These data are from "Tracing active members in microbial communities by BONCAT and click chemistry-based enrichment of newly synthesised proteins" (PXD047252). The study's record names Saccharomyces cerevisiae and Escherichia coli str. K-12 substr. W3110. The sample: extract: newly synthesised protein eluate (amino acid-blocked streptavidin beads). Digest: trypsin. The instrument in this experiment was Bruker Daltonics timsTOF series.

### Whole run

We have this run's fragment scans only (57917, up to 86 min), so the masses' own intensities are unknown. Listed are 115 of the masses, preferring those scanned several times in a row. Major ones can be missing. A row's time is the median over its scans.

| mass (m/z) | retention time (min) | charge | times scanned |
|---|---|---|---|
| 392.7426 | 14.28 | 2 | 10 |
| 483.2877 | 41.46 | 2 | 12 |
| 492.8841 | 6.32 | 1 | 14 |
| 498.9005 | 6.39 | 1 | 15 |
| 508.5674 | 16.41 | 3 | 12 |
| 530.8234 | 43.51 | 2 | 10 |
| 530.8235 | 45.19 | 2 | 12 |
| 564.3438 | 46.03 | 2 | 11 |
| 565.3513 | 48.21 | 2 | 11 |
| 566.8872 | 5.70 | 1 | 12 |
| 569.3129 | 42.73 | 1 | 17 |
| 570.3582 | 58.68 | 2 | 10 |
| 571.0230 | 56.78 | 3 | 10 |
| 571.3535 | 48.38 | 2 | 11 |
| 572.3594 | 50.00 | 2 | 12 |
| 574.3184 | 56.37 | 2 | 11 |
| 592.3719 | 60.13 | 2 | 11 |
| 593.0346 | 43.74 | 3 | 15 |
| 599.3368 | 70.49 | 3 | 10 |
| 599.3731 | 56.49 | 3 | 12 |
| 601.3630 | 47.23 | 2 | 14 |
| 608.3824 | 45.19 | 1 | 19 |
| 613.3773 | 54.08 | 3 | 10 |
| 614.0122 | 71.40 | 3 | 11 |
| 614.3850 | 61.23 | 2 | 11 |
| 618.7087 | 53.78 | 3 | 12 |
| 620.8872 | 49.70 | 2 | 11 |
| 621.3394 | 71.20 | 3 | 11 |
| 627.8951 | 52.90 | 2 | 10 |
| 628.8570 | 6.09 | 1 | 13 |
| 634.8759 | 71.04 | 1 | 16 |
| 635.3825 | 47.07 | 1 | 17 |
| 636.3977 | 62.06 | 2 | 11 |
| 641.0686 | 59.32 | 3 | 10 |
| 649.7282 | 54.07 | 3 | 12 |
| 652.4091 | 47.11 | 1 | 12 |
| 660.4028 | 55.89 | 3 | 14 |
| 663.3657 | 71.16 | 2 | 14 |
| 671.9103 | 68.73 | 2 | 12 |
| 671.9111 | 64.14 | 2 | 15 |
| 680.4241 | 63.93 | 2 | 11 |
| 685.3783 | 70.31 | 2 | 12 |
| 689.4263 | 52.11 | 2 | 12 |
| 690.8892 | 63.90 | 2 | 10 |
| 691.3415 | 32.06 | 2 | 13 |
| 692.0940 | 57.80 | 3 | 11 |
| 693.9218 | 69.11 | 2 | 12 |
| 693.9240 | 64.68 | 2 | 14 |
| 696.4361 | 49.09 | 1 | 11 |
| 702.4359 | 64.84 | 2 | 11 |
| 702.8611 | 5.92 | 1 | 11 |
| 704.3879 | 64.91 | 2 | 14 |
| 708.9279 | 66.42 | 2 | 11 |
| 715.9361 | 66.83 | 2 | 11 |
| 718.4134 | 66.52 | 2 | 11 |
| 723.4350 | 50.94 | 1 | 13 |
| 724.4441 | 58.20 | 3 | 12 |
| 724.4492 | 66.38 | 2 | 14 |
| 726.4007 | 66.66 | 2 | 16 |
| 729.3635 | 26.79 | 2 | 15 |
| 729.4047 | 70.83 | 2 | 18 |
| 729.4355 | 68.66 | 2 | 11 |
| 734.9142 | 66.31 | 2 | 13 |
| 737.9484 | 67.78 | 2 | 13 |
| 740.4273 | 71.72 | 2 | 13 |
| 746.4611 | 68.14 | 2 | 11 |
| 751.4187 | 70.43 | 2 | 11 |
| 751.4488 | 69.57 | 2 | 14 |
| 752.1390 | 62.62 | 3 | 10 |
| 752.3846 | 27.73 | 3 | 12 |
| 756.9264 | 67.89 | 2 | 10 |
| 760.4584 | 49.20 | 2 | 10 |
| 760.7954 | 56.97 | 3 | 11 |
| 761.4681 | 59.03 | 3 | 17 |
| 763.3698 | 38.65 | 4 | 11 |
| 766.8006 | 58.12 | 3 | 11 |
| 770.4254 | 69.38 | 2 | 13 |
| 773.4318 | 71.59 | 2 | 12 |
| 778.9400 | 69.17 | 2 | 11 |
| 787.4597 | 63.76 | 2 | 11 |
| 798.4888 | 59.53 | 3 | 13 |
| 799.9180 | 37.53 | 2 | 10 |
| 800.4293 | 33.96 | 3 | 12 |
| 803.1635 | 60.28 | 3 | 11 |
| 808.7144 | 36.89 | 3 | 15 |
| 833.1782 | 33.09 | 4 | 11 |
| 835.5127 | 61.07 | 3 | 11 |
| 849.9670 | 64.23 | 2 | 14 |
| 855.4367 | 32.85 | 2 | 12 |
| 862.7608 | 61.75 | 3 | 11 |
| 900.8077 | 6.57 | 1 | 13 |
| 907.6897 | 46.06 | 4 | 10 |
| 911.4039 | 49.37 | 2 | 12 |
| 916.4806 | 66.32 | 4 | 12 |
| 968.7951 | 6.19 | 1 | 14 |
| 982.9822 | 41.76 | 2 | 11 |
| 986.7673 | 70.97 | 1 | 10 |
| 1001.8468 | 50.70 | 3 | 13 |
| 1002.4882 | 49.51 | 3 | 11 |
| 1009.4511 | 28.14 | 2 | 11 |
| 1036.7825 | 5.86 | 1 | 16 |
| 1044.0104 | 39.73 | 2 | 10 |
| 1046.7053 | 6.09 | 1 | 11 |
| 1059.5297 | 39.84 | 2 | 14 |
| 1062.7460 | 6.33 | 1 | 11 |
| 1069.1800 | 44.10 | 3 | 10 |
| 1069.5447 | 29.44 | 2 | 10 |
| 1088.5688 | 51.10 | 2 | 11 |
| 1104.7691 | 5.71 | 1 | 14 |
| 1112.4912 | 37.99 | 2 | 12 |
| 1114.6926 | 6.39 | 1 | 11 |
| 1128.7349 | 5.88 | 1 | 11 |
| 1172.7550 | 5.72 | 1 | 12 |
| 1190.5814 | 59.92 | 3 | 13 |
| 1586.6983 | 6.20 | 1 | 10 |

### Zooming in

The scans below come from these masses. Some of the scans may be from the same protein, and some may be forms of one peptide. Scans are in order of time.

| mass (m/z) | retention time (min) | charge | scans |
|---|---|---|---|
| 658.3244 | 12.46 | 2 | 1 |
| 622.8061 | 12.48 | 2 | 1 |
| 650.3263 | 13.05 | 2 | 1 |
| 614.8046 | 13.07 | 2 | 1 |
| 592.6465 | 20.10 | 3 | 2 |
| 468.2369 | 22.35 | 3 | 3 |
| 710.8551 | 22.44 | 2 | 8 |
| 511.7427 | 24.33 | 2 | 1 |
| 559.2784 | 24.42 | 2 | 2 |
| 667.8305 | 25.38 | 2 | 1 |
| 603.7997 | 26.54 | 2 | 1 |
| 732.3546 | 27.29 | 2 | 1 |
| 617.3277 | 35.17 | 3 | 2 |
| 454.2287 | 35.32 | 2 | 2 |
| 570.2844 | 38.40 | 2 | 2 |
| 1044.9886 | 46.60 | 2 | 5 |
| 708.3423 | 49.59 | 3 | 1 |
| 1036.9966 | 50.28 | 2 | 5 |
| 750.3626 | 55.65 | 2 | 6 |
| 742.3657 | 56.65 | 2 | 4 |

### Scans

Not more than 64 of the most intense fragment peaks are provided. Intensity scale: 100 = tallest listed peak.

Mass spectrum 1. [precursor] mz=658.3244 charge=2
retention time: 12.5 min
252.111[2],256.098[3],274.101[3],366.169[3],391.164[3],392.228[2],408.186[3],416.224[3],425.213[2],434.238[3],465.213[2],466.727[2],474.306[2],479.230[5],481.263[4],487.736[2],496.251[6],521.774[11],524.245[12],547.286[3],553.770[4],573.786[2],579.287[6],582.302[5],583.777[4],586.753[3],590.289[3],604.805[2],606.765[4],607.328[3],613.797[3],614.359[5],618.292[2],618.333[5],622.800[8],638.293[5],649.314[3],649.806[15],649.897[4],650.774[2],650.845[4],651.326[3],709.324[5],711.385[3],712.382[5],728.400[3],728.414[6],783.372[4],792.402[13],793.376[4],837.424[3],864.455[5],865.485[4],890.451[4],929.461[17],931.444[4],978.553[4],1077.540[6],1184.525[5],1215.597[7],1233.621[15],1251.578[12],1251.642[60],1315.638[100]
Ions assigned: {"b3": 274.10, "y3-NH3": 391.16, "y3": 408.19, "y4": 479.23, "a5": 496.25, "y9++": 521.77, "b5": 524.25, "y10-CH4SO++": 547.29, "y10++": 579.29, "y5-NH3": 590.29, "y5": 607.33, "y11-H2O++": 613.80, "y6-CH4SO": 614.36, "y11++": 622.80, "b6": 638.29, "prec-H2O++": 649.31, "prec-NH3++": 649.81, "b7": 709.32, "y7-CH4SO": 728.40, "y7": 792.40, "b8": 837.42, "b9-H2O": 890.45, "y8": 929.46, "prec": 1315.64}
Top candidate: ASDLHNAKANM(ox)K
Match confidence: 99%
From: Aspartate carbamoyltransferase catalytic subunit (pyrB, P0A788)

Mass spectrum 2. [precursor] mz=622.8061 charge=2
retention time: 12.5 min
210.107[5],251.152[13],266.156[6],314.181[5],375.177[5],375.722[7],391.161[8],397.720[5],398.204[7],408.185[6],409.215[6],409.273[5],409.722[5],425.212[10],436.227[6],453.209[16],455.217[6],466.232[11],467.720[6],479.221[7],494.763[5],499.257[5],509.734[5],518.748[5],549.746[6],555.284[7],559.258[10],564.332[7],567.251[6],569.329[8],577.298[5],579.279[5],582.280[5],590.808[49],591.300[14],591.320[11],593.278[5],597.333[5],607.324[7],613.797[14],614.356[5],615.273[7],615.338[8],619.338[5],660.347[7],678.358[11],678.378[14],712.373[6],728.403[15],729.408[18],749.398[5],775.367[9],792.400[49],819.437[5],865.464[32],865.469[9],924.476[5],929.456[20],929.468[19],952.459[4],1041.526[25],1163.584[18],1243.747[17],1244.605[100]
Compared with scan 1, the neutral mass is about 71.04 Da lighter. Shared peaks include scan 1's y3, y4, y5, y7, y8 and y10++. Shifted by that mass: scan 1's b5 to 453.21 (b4 here), b6 to 567.25 (b5 here).
Ions assigned: {"internal-NAK": 314.18, "b7-NH3++": 375.18, "y3-NH3": 391.16, "y3": 408.19, "a4": 425.21, "internal-LHNA": 436.23, "b4": 453.21, "b9-NH3++": 467.72, "y4": 479.22, "b10++": 549.75, "b5": 567.25, "y10++": 579.28, "prec-CH4SO++": 590.81, "y5": 607.32, "prec-H2O++": 613.80, "y6-CH4SO": 614.36, "y6": 678.36, "y7-CH4SO": 728.40, "y7-NH3": 775.37, "y7": 792.40, "y8-CH4SO": 865.46, "y8": 929.46, "prec": 1244.61}
Top candidate: SDLHNAKANM(ox)K
Match confidence: 99%
From: Aspartate carbamoyltransferase catalytic subunit (pyrB, P0A788)

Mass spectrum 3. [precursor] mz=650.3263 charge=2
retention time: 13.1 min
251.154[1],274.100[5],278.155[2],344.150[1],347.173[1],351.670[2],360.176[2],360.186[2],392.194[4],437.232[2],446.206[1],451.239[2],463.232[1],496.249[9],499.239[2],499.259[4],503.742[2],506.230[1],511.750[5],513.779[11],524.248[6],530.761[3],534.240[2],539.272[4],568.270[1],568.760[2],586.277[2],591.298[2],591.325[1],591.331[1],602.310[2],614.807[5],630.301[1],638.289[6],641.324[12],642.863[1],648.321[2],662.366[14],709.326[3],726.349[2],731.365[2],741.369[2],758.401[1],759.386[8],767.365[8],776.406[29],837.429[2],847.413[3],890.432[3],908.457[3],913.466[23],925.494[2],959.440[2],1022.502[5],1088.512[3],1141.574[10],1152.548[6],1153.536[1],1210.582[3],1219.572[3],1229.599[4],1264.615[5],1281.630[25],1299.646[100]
Compared with scan 1, the neutral mass is about 16.00 Da lighter. Recurring here: that scan's b3, b5, b6, b7 and b8. Shifted by that mass: that scan's y3 to 392.19, y4 to 463.23, y5 to 591.33, y7 to 776.41, y8 to 913.47.
Ions assigned: {"b3": 274.10, "y2": 278.16, "y3": 392.19, "y4-NH3": 446.21, "internal-HNAK": 451.24, "y4": 463.23, "a5": 496.25, "b5-H2O": 506.23, "b10++": 511.75, "y9++": 513.78, "b5": 524.25, "b11-H2O++": 568.27, "b11-NH3++": 568.76, "y5": 591.33, "y11++": 614.81, "b6": 638.29, "prec-H2O++": 641.32, "y6": 662.37, "b7": 709.33, "y7-NH3": 759.39, "y7": 776.41, "b8": 837.43, "b9": 908.46, "y8": 913.47, "b10": 1022.50, "y10": 1141.57, "b11": 1153.54, "y11-H2O": 1210.58, "prec": 1299.65}
Top candidate: ASDLHNAKANMK
Match confidence: 99%
From: Aspartate carbamoyltransferase catalytic subunit (pyrB, P0A788)

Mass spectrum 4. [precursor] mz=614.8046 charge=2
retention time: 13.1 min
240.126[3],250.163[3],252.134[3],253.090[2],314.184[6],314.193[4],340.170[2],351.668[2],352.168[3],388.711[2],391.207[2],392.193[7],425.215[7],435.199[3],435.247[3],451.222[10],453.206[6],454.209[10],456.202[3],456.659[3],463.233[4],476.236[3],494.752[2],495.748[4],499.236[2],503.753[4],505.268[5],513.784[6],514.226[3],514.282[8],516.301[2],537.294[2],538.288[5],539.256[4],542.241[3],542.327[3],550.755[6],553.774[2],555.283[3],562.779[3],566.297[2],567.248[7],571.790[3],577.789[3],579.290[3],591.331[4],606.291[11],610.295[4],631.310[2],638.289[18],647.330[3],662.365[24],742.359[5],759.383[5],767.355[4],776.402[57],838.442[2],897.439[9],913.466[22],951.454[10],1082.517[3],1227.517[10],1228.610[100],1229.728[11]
Compared with scan 2, this peptide measures about 16.00 Da lighter. Shared peaks include that scan's b4 and b5. Shifted by that mass: scan 2's y5 to 591.33, y6 to 662.37, y7 to 776.40, y8 to 913.47.
Ions assigned: {"internal-NAK": 314.18, "y7++": 388.71, "y3": 392.19, "a4": 425.22, "b4-H2O": 435.20, "b4": 453.21, "y4": 463.23, "b9++": 476.24, "y9-NH3++": 505.27, "y9++": 513.78, "a5": 539.26, "y10-NH3++": 562.78, "b5": 567.25, "y5": 591.33, "prec-NH3++": 606.29, "a6": 610.30, "b6": 638.29, "y6": 662.37, "y7-NH3": 759.38, "y7": 776.40, "y8": 913.47, "b9": 951.45, "b10": 1082.52, "prec": 1228.61}
Top candidate: SDLHNAKANMK
Match confidence: 99%
From: Aspartate carbamoyltransferase catalytic subunit (pyrB, P0A788)

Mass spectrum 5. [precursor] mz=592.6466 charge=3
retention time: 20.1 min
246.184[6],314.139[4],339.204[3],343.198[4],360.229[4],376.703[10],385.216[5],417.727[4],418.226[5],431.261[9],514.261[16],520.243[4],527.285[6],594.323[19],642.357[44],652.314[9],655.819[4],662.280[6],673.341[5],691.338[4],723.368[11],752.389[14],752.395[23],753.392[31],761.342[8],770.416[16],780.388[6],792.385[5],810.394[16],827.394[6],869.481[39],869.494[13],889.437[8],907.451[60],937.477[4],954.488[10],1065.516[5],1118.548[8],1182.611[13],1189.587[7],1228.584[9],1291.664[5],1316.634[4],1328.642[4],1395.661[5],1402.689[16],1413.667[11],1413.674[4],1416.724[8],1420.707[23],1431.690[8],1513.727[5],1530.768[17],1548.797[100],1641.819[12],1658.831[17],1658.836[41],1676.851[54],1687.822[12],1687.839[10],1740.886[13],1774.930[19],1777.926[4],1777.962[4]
Ions assigned: {"y2": 246.18, "b3-NH3": 339.20, "y3-NH3": 343.20, "y3": 360.23, "y4": 431.26, "internal-ERLD": 514.26, "b9++": 527.29, "y5": 594.32, "internal-PSEYAN": 662.28, "b11++": 673.34, "y6": 723.37, "y7-H2O": 792.39, "y7": 810.39, "b7": 869.48, "y8-H2O": 889.44, "y8": 907.45, "y10-NH3": 1118.55, "b10": 1182.61, "y11": 1291.66, "b11-NH3": 1328.64, "y12-H2O": 1402.69, "b12": 1416.72, "y12": 1420.71, "b13-NH3": 1513.73, "b13": 1530.77, "y13": 1548.80, "y14-H2O": 1658.84, "y14": 1676.85}
Top candidate: VQKERLDPSEYANVK
Match confidence: 99%
From: Aspartate carbamoyltransferase catalytic subunit (pyrB, P0A788)

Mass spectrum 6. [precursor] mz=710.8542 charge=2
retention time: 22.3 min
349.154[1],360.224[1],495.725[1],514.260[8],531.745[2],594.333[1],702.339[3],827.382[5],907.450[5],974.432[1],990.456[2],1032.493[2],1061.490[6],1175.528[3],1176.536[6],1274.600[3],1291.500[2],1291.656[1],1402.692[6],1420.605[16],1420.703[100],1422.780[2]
Against scan 5, this peptide measures about 355.22 Da lighter. Recurring here: scan 5's y3, y8 and y11. Moved by the same mass, divided by the ion's charge: that scan's b7 to 514.26 (b4 here), b10 to 827.38 (b7 here), b11++ to 495.73 (b8++ here), b12 to 1061.49 (b9 here), b13 to 1175.53 (b10 here).
Ions assigned: {"y3": 360.22, "b8++": 495.73, "b4": 514.26, "prec-NH3++": 702.34, "b7": 827.38, "y8": 907.45, "b8": 990.46, "b9": 1061.49, "b10": 1175.53, "b11": 1274.60, "y11": 1291.66, "prec": 1420.70}
Top candidate: ERLDPSEYANVK
Match confidence: 99%
From: Aspartate carbamoyltransferase catalytic subunit (pyrB, P0A788)

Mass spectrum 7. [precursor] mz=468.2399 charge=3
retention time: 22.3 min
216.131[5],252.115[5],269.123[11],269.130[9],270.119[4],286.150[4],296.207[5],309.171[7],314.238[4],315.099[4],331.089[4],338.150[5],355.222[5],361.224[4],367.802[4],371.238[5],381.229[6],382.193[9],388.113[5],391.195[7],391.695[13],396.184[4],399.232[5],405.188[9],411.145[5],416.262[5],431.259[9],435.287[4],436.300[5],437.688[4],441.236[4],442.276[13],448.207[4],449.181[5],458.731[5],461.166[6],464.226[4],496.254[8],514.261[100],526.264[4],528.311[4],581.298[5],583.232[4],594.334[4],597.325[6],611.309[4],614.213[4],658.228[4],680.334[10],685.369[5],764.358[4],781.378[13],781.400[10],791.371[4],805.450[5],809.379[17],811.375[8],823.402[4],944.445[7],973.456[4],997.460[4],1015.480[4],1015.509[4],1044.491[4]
Relative to scan 5, the neutral mass is about 373.22 Da lighter. Recurring here: that scan's y4 and y5. Moved by the same mass: that scan's b10 to 809.38 (b7 here).
Ions assigned: {"y4++": 216.13, "b2-NH3": 269.12, "b2": 286.15, "a3": 371.24, "b3-H2O": 381.23, "b7-H2O++": 396.18, "b3": 399.23, "b7++": 405.19, "y4": 431.26, "b4-H2O": 496.25, "b4": 514.26, "y5": 594.33, "b5": 611.31, "b6": 680.33, "a7": 781.38, "b7-H2O": 791.37, "b7": 809.38}
Top candidate: ERLDPS(-h2o)EYANVK
Match confidence: 55%
Other candidates: ERLDPSE(-h2o)YANVK (35%)
The site of the modification is ambiguous.
From: Aspartate carbamoyltransferase catalytic subunit (pyrB, P0A788)

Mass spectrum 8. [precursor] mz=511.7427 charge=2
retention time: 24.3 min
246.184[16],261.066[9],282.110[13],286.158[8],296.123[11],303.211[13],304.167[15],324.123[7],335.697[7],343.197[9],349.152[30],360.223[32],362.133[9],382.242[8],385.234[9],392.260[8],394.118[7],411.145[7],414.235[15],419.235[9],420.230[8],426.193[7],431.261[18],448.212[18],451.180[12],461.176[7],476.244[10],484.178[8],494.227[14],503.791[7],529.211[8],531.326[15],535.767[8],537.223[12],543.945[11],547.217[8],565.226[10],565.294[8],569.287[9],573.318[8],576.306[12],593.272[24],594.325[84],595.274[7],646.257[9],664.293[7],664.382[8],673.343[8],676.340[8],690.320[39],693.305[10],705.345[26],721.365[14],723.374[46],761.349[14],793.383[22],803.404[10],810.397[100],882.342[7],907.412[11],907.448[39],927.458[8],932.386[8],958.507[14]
Against scan 5, the neutral mass is about 753.45 Da lighter. Recurring here: scan 5's y2, y3, y4, y5, y7 and y8.
Ions assigned: {"y2": 246.18, "b3-H2O": 282.11, "y3-NH3": 343.20, "internal-YAN": 349.15, "y3": 360.22, "y4-NH3": 414.24, "y4": 431.26, "internal-SEYA": 451.18, "y5": 594.33, "y7": 810.40, "y8": 907.45}
Top candidate: DPSEYANVK
Match confidence: 99%
From: Aspartate carbamoyltransferase catalytic subunit (pyrB, P0A788)

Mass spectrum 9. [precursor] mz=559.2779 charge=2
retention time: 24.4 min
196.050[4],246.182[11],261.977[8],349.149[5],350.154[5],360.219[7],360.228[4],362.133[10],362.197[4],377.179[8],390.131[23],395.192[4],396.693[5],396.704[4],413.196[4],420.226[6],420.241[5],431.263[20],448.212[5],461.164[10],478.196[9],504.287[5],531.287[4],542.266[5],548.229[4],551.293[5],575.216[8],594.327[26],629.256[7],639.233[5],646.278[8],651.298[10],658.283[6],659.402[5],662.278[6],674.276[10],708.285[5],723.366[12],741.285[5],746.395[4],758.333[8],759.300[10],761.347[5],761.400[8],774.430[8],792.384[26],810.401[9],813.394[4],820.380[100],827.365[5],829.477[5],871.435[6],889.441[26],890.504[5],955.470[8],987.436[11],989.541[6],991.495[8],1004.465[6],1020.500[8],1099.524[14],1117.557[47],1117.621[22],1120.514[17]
Relative to scan 8, this peptide measures about 95.07 Da heavier. Recurring here: scan 8's y2, y3, y4 and y5.
Ions assigned: {"y2": 246.18, "internal-YAN": 349.15, "y3": 360.23, "internal-S(-h2o)EY": 362.13, "b4-H2O": 377.18, "b4": 395.19, "y7++": 396.69, "y4": 431.26, "internal-EYAN": 478.20, "y5": 594.33, "y6": 723.37, "b7": 758.33, "y7": 792.38, "y8-H2O": 871.44, "y8": 889.44, "y9-NH3": 987.44, "y9": 1004.47, "prec": 1117.56}
Top candidate: LDPS(-h2o)EYANVK
Match confidence: 85%
From: Aspartate carbamoyltransferase catalytic subunit (pyrB, P0A788)

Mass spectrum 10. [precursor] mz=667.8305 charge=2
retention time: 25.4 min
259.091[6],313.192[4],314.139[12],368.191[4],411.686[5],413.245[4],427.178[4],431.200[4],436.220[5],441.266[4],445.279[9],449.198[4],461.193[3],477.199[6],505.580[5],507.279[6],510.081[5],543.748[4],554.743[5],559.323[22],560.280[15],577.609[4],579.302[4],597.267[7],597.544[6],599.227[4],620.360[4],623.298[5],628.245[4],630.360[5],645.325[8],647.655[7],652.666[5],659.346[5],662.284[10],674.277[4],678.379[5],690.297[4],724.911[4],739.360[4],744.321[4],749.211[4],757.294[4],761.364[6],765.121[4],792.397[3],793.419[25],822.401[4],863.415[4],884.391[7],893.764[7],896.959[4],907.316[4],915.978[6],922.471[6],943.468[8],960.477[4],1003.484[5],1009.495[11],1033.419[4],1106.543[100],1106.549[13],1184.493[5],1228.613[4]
Ions assigned: {"y4": 445.28, "y5": 559.32, "y6": 630.36, "y7": 793.42, "y8": 922.47, "y9": 1009.50, "y10": 1106.55}
Top candidate: LDPSEYANVKAQ
Match confidence: 99%
From: Aspartate carbamoyltransferase catalytic subunit (pyrB, P0A788)

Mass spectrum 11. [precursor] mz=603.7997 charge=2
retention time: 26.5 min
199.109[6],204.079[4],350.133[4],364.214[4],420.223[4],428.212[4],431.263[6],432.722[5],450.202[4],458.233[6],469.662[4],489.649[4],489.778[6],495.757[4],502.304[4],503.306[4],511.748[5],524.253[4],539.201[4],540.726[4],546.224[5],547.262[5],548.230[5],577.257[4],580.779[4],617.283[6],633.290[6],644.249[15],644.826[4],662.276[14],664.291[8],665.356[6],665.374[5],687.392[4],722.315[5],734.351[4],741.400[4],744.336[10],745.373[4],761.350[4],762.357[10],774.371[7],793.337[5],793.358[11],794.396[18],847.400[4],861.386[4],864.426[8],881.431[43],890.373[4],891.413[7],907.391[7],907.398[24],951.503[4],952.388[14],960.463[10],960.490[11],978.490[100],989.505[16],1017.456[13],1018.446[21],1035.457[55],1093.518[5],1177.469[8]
Against scan 10, this peptide measures about 128.06 Da lighter. Moved by the same mass: scan 10's y5 to 431.26 (y4 here), y6 to 502.30 (y5 here), y7 to 665.36 (y6 here), y8 to 794.40 (y7 here), y9 to 881.43 (y8 here).
Ions assigned: {"y4": 431.26, "y5": 502.30, "y10++": 547.26, "internal-PSEYAN": 662.28, "y6": 665.36, "y7": 794.40, "y8-NH3": 864.43, "y8": 881.43, "b8": 890.37, "y9-H2O": 960.49, "y9": 978.49, "y10": 1093.52}
Top candidate: LDPSEYANVKA
Match confidence: 99%
From: Aspartate carbamoyltransferase catalytic subunit (pyrB, P0A788)

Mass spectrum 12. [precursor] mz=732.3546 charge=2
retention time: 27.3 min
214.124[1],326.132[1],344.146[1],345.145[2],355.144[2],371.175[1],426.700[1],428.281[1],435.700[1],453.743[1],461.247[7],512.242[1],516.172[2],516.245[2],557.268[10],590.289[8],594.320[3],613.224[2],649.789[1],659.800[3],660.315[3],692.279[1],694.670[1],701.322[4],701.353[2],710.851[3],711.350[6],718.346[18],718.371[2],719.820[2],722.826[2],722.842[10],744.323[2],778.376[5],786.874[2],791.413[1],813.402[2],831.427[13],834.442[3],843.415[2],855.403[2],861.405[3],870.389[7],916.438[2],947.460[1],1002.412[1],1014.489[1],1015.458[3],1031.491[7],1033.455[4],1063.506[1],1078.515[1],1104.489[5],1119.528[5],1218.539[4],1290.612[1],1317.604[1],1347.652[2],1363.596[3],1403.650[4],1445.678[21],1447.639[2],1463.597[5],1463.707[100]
Ions assigned: -
Top candidate: unidentified

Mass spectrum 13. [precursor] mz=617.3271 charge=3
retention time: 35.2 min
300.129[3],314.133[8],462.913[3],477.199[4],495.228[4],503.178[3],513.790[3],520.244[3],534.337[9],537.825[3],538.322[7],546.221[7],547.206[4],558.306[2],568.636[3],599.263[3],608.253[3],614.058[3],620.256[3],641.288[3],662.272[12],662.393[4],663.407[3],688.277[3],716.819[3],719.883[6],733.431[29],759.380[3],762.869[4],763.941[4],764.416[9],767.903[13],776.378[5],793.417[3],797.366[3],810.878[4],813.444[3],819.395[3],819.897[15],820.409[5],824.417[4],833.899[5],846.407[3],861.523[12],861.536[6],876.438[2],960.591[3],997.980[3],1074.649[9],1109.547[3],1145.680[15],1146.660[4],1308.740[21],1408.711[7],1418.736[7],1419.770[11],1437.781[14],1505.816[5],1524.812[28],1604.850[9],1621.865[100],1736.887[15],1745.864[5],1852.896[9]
Against scan 10, this peptide measures about 515.31 Da heavier. Moved by the same mass: scan 10's y4 to 960.59 (y8 here), y5 to 1074.65 (y9 here), y6 to 1145.68 (y10 here), y7 to 1308.74 (y11 here), y8 to 1437.78 (y12 here).
Ions assigned: {"internal-PSE": 314.13, "internal-PSEY": 477.20, "y4": 534.34, "y9++": 537.83, "internal-PSEYAN": 662.27, "y5": 662.39, "y6": 733.43, "y7": 861.54, "y8": 960.59, "y9": 1074.65, "y10": 1145.68, "y11": 1308.74, "y12-H2O": 1419.77, "y12": 1437.78, "y13": 1524.81, "y14-NH3": 1604.85, "y14": 1621.87, "y15": 1736.89}
Top candidate: LDPSEYANVKAQFVLR
Match confidence: 99%
From: Aspartate carbamoyltransferase catalytic subunit (pyrB, P0A788)

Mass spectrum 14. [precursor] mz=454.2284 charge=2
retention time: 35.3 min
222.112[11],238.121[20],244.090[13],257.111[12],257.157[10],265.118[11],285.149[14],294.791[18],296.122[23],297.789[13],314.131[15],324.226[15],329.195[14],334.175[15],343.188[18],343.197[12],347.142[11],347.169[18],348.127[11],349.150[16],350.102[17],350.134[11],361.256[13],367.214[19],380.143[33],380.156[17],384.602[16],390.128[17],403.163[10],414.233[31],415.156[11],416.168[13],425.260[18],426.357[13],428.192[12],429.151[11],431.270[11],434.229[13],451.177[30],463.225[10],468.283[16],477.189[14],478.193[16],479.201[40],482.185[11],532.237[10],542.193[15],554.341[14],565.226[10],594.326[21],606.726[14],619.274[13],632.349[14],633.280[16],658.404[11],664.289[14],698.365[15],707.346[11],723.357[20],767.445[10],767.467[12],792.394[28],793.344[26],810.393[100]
Compared with scan 8, this peptide measures about 115.03 Da lighter. Recurring here: scan 8's y4, y5 and y7.
Ions assigned: {"b3-H2O": 296.12, "b3": 314.13, "y3-NH3": 343.20, "internal-YAN": 349.15, "internal-SEY": 380.14, "y4-NH3": 414.23, "y4": 431.27, "internal-SEYA": 451.18, "b4": 477.19, "y5": 594.33, "y6": 723.36, "y7-H2O": 792.39, "y7": 810.39}
Top candidate: PSEYANVK
Match confidence: 95%
From: Aspartate carbamoyltransferase catalytic subunit (pyrB, P0A788)

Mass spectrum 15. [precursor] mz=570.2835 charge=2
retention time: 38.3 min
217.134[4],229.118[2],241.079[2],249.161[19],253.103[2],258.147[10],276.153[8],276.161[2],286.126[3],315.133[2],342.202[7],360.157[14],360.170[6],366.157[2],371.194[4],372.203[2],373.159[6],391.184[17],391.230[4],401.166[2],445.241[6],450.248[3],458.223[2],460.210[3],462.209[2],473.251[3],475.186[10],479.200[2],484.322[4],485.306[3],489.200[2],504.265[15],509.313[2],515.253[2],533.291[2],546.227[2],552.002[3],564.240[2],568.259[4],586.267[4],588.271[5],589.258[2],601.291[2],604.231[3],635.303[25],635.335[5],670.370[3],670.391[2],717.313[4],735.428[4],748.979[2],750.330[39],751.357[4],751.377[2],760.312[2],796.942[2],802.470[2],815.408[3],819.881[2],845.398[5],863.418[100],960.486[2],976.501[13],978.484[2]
Ions assigned: {"internal-LD": 229.12, "a2": 249.16, "y2-H2O": 258.15, "y2": 276.15, "internal-ILD": 342.20, "internal-LDM": 360.16, "y3": 391.18, "internal-DMLD": 475.19, "internal-MLDE": 489.20, "y4": 504.27, "y5": 635.30, "y6": 750.33, "y7-H2O": 845.40, "y7": 863.42, "y8": 976.50}
Top candidate: YILDMLDEK
Match confidence: 99%
From: Aspartate carbamoyltransferase catalytic subunit (pyrB, P0A788)

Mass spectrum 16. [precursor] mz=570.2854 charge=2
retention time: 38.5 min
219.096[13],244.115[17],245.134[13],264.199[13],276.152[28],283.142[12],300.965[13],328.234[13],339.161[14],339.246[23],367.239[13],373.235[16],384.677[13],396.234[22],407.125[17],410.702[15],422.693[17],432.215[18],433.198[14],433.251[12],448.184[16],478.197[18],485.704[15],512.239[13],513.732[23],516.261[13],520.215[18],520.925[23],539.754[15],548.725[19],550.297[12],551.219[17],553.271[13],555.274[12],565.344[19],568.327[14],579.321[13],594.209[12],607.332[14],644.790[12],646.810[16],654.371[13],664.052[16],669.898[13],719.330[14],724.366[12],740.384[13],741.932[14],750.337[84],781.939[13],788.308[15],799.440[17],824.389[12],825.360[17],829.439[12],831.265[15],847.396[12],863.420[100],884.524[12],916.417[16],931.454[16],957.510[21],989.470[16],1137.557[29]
Ions assigned: {"y2": 276.15, "y7++": 432.22, "y6": 750.34, "y7": 863.42}
Top candidate: YILDMLDEK
Match confidence: 40%
From: Aspartate carbamoyltransferase catalytic subunit (pyrB, P0A788), if the peptide is right

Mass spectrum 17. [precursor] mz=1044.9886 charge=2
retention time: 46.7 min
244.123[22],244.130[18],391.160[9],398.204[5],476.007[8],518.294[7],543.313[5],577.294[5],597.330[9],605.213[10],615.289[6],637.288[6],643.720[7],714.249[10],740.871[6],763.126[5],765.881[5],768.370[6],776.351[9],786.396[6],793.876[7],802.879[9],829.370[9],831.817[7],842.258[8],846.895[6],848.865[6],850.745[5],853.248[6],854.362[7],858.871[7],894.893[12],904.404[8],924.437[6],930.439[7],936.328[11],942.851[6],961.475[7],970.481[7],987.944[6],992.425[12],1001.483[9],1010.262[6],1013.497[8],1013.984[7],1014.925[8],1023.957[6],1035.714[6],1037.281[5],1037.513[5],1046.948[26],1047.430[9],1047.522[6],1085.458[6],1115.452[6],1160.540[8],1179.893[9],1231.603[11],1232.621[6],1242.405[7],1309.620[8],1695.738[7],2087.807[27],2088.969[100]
Ions assigned: {"y2": 244.13, "y3": 391.16, "y4-CH4SO": 398.20, "b9": 1160.54, "b10": 1231.60}
Top candidate: FDGNRFYFIAPDALAM(ox)PQ
Match confidence: 50%
From: Aspartate carbamoyltransferase catalytic subunit (pyrB, P0A788), if the peptide is right

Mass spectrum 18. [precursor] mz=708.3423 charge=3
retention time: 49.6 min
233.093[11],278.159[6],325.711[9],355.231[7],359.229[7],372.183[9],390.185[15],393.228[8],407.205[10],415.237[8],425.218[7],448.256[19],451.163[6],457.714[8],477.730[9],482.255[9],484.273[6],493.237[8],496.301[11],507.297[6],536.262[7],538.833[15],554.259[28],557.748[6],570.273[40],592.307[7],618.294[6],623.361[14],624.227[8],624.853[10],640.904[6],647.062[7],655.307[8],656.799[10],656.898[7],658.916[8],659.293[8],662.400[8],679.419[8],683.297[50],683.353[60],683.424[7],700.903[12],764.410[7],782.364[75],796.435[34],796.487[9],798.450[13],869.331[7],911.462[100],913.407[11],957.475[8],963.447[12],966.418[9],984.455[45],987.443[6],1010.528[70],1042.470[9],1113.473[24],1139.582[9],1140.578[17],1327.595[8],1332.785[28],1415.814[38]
Ions assigned: {"internal-MT": 233.09, "y3-NH3": 390.19, "y3": 407.21, "b4": 425.22, "b5": 554.26, "y4": 570.27, "a6": 655.31, "b6": 683.30, "y5": 683.35, "b7": 782.36, "y6": 796.44, "y7": 911.46, "b8": 913.41, "b9-H2O": 966.42, "b9": 984.46, "y8": 1010.53, "b10": 1113.47, "y9": 1139.58, "b12": 1327.60}
Top candidate: HSSIEEVMAEVDILYMTR
Match confidence: 99%
From: Aspartate carbamoyltransferase catalytic subunit (pyrB, P0A788)

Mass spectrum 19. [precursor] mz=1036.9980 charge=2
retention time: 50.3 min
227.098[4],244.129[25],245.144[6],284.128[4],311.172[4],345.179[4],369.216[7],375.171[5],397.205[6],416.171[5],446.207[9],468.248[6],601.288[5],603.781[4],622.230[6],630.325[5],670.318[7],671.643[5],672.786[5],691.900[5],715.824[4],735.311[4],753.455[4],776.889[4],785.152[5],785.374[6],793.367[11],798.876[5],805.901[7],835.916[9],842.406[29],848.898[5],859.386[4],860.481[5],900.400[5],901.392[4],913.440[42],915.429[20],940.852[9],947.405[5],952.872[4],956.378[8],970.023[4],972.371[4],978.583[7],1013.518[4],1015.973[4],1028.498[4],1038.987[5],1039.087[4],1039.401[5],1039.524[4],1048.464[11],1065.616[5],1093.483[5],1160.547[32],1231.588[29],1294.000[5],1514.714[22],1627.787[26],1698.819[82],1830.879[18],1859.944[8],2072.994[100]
Ions assigned: {"y2": 244.13, "y3": 375.17, "internal-IAPD": 397.21, "y4": 446.21, "internal-PDALA": 468.25, "y6": 630.33, "y8": 842.41, "b7": 900.40, "y9": 913.44, "b16++": 915.43, "prec-NH3++": 1028.50, "b9": 1160.55, "b10": 1231.59, "b13": 1514.71, "b14": 1627.79, "b15": 1698.82, "prec": 2072.99}
Top candidate: FDGNRFYFIAPDALAMPQ
Match confidence: 90%
From: Aspartate carbamoyltransferase catalytic subunit (pyrB, P0A788)

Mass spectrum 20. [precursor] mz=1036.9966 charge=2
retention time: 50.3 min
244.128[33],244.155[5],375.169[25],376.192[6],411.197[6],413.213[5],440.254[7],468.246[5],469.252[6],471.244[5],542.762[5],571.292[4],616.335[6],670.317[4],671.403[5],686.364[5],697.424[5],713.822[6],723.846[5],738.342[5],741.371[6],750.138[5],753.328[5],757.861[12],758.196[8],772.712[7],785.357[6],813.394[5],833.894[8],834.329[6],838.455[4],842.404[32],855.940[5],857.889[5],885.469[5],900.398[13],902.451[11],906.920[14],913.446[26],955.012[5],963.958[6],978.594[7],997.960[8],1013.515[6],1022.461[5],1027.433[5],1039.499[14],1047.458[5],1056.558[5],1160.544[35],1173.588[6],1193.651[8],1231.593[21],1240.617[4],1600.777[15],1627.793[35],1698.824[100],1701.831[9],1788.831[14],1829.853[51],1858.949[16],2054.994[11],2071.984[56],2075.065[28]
The same precursor as scan 19 and at about the same time. Shared peaks include scan 19's b9, b10, b14, b15, y2, y3, y8 and y9.
Ions assigned: {"y2": 244.13, "y3": 375.17, "internal-PDALA": 468.25, "internal-FYFI": 571.29, "b12-NH3++": 713.82, "b13++": 757.86, "y8": 842.40, "b7": 900.40, "b16-NH3++": 906.92, "y9": 913.45, "b17++": 963.96, "b8": 1047.46, "b9": 1160.54, "y11": 1173.59, "b10": 1231.59, "b14": 1627.79, "b15": 1698.82, "b16": 1829.85}
Top candidate: FDGNRFYFIAPDALAMPQ
Match confidence: 99%
From: Aspartate carbamoyltransferase catalytic subunit (pyrB, P0A788)

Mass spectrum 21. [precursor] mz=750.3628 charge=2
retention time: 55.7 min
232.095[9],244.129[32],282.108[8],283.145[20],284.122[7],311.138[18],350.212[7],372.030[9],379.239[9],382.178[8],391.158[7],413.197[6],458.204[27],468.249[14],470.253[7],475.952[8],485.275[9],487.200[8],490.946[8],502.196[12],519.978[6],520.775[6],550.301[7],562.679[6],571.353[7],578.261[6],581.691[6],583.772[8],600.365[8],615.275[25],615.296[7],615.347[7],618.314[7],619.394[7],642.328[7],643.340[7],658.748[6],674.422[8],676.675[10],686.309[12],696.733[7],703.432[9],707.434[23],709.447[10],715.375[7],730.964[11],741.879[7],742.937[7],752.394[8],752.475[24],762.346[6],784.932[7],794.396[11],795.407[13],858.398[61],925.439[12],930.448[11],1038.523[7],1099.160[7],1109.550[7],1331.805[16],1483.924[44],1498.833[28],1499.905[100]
Ions assigned: {"y2": 244.13, "a2": 283.15, "internal-APD": 284.12, "b2": 311.14, "y3": 391.16, "b3": 458.20, "internal-PDALAM(ox)": 615.28, "b5": 642.33, "y8-CH4SO": 794.40, "y8": 858.40, "b8": 925.44, "b9": 1038.52, "b10": 1109.55}
Top candidate: FYFIAPDALAM(ox)PQ
Match confidence: 99%
From: Aspartate carbamoyltransferase catalytic subunit (pyrB, P0A788)

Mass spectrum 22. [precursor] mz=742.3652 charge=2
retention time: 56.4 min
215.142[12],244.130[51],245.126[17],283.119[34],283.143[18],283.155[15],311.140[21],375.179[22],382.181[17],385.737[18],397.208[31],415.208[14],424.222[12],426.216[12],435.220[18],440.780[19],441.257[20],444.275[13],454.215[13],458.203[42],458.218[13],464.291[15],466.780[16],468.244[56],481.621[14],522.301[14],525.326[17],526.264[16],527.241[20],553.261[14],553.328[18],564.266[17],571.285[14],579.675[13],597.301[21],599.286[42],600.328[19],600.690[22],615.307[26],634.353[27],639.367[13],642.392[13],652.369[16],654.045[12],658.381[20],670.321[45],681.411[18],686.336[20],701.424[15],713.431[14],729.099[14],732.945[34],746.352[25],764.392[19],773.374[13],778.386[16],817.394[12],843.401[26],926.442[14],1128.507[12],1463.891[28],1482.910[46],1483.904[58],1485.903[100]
Ions assigned: -
Top candidate: no peptide assigned

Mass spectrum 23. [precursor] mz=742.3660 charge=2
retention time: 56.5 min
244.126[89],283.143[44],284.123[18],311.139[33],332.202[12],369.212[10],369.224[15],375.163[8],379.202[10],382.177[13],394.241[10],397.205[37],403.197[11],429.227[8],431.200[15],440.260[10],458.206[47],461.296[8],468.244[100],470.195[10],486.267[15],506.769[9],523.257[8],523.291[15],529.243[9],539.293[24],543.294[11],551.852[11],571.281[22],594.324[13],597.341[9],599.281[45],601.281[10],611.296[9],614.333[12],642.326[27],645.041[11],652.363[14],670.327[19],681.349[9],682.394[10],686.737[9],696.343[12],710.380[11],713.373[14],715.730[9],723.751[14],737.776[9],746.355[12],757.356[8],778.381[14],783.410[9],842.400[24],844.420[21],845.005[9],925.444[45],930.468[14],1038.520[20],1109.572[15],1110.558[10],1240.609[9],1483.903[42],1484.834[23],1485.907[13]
Relative to scan 21, this peptide measures about 15.99 Da lighter. The peaks in common include that scan's b2, b3, b5, b8, b9, b10 and y2. Moved by the same mass: scan 21's y3 to 375.16, y8 to 842.40.
Ions assigned: {"y2": 244.13, "a2": 283.14, "internal-APD": 284.12, "b2": 311.14, "y3": 375.16, "internal-IAPD": 397.21, "b3": 458.21, "internal-PDALA": 468.24, "a4": 543.29, "b4": 571.28, "internal-PDALAM": 599.28, "a5": 614.33, "b5": 642.33, "y8": 842.40, "b8": 925.44, "b9": 1038.52, "b10": 1109.57, "b11": 1240.61}
Top candidate: FYFIAPDALAMPQ
Match confidence: 99%
From: Aspartate carbamoyltransferase catalytic subunit (pyrB, P0A788)

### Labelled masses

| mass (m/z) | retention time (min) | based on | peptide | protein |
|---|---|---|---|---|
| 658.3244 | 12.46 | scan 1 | ASDLHNAKANM(ox)K | pyrB |
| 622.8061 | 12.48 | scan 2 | SDLHNAKANM(ox)K | pyrB |
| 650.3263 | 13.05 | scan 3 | ASDLHNAKANMK | pyrB |
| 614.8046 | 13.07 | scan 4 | SDLHNAKANMK | pyrB |
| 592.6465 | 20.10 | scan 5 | VQKERLDPSEYANVK | pyrB |
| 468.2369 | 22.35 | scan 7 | ERLDPS(-h2o)EYANVK (site uncertain) | pyrB |
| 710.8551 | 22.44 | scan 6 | ERLDPSEYANVK | pyrB |
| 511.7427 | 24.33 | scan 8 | DPSEYANVK | pyrB |
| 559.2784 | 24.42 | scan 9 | LDPS(-h2o)EYANVK | pyrB |
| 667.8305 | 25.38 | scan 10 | LDPSEYANVKAQ | pyrB |
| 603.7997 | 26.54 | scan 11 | LDPSEYANVKA | pyrB |
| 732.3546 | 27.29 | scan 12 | no label | - |
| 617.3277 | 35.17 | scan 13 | LDPSEYANVKAQFVLR | pyrB |
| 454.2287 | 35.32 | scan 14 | PSEYANVK | pyrB |
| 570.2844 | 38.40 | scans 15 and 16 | YILDMLDEK | pyrB |
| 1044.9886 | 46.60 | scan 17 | FDGNRFYFIAPDALAM(ox)PQ (uncertain) | pyrB, if the peptide is right |
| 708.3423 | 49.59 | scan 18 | HSSIEEVMAEVDILYMTR | pyrB |
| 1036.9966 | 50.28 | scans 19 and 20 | FDGNRFYFIAPDALAMPQ | pyrB |
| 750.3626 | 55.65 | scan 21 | FYFIAPDALAM(ox)PQ | pyrB |
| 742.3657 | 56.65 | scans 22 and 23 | FYFIAPDALAMPQ | pyrB |

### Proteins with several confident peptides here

- Scans 1, 2, 3, 4, 5, 6, 7, 8, 9, 10, 11, 13, 14, 15, 18, 19, 20, 21 and 23: 14 peptides of Aspartate carbamoyltransferase catalytic subunit (pyrB, P0A788). These scans cover residues 180-206 and 213-263 of its 311 residues. Scans 16 and 17 may belong here too.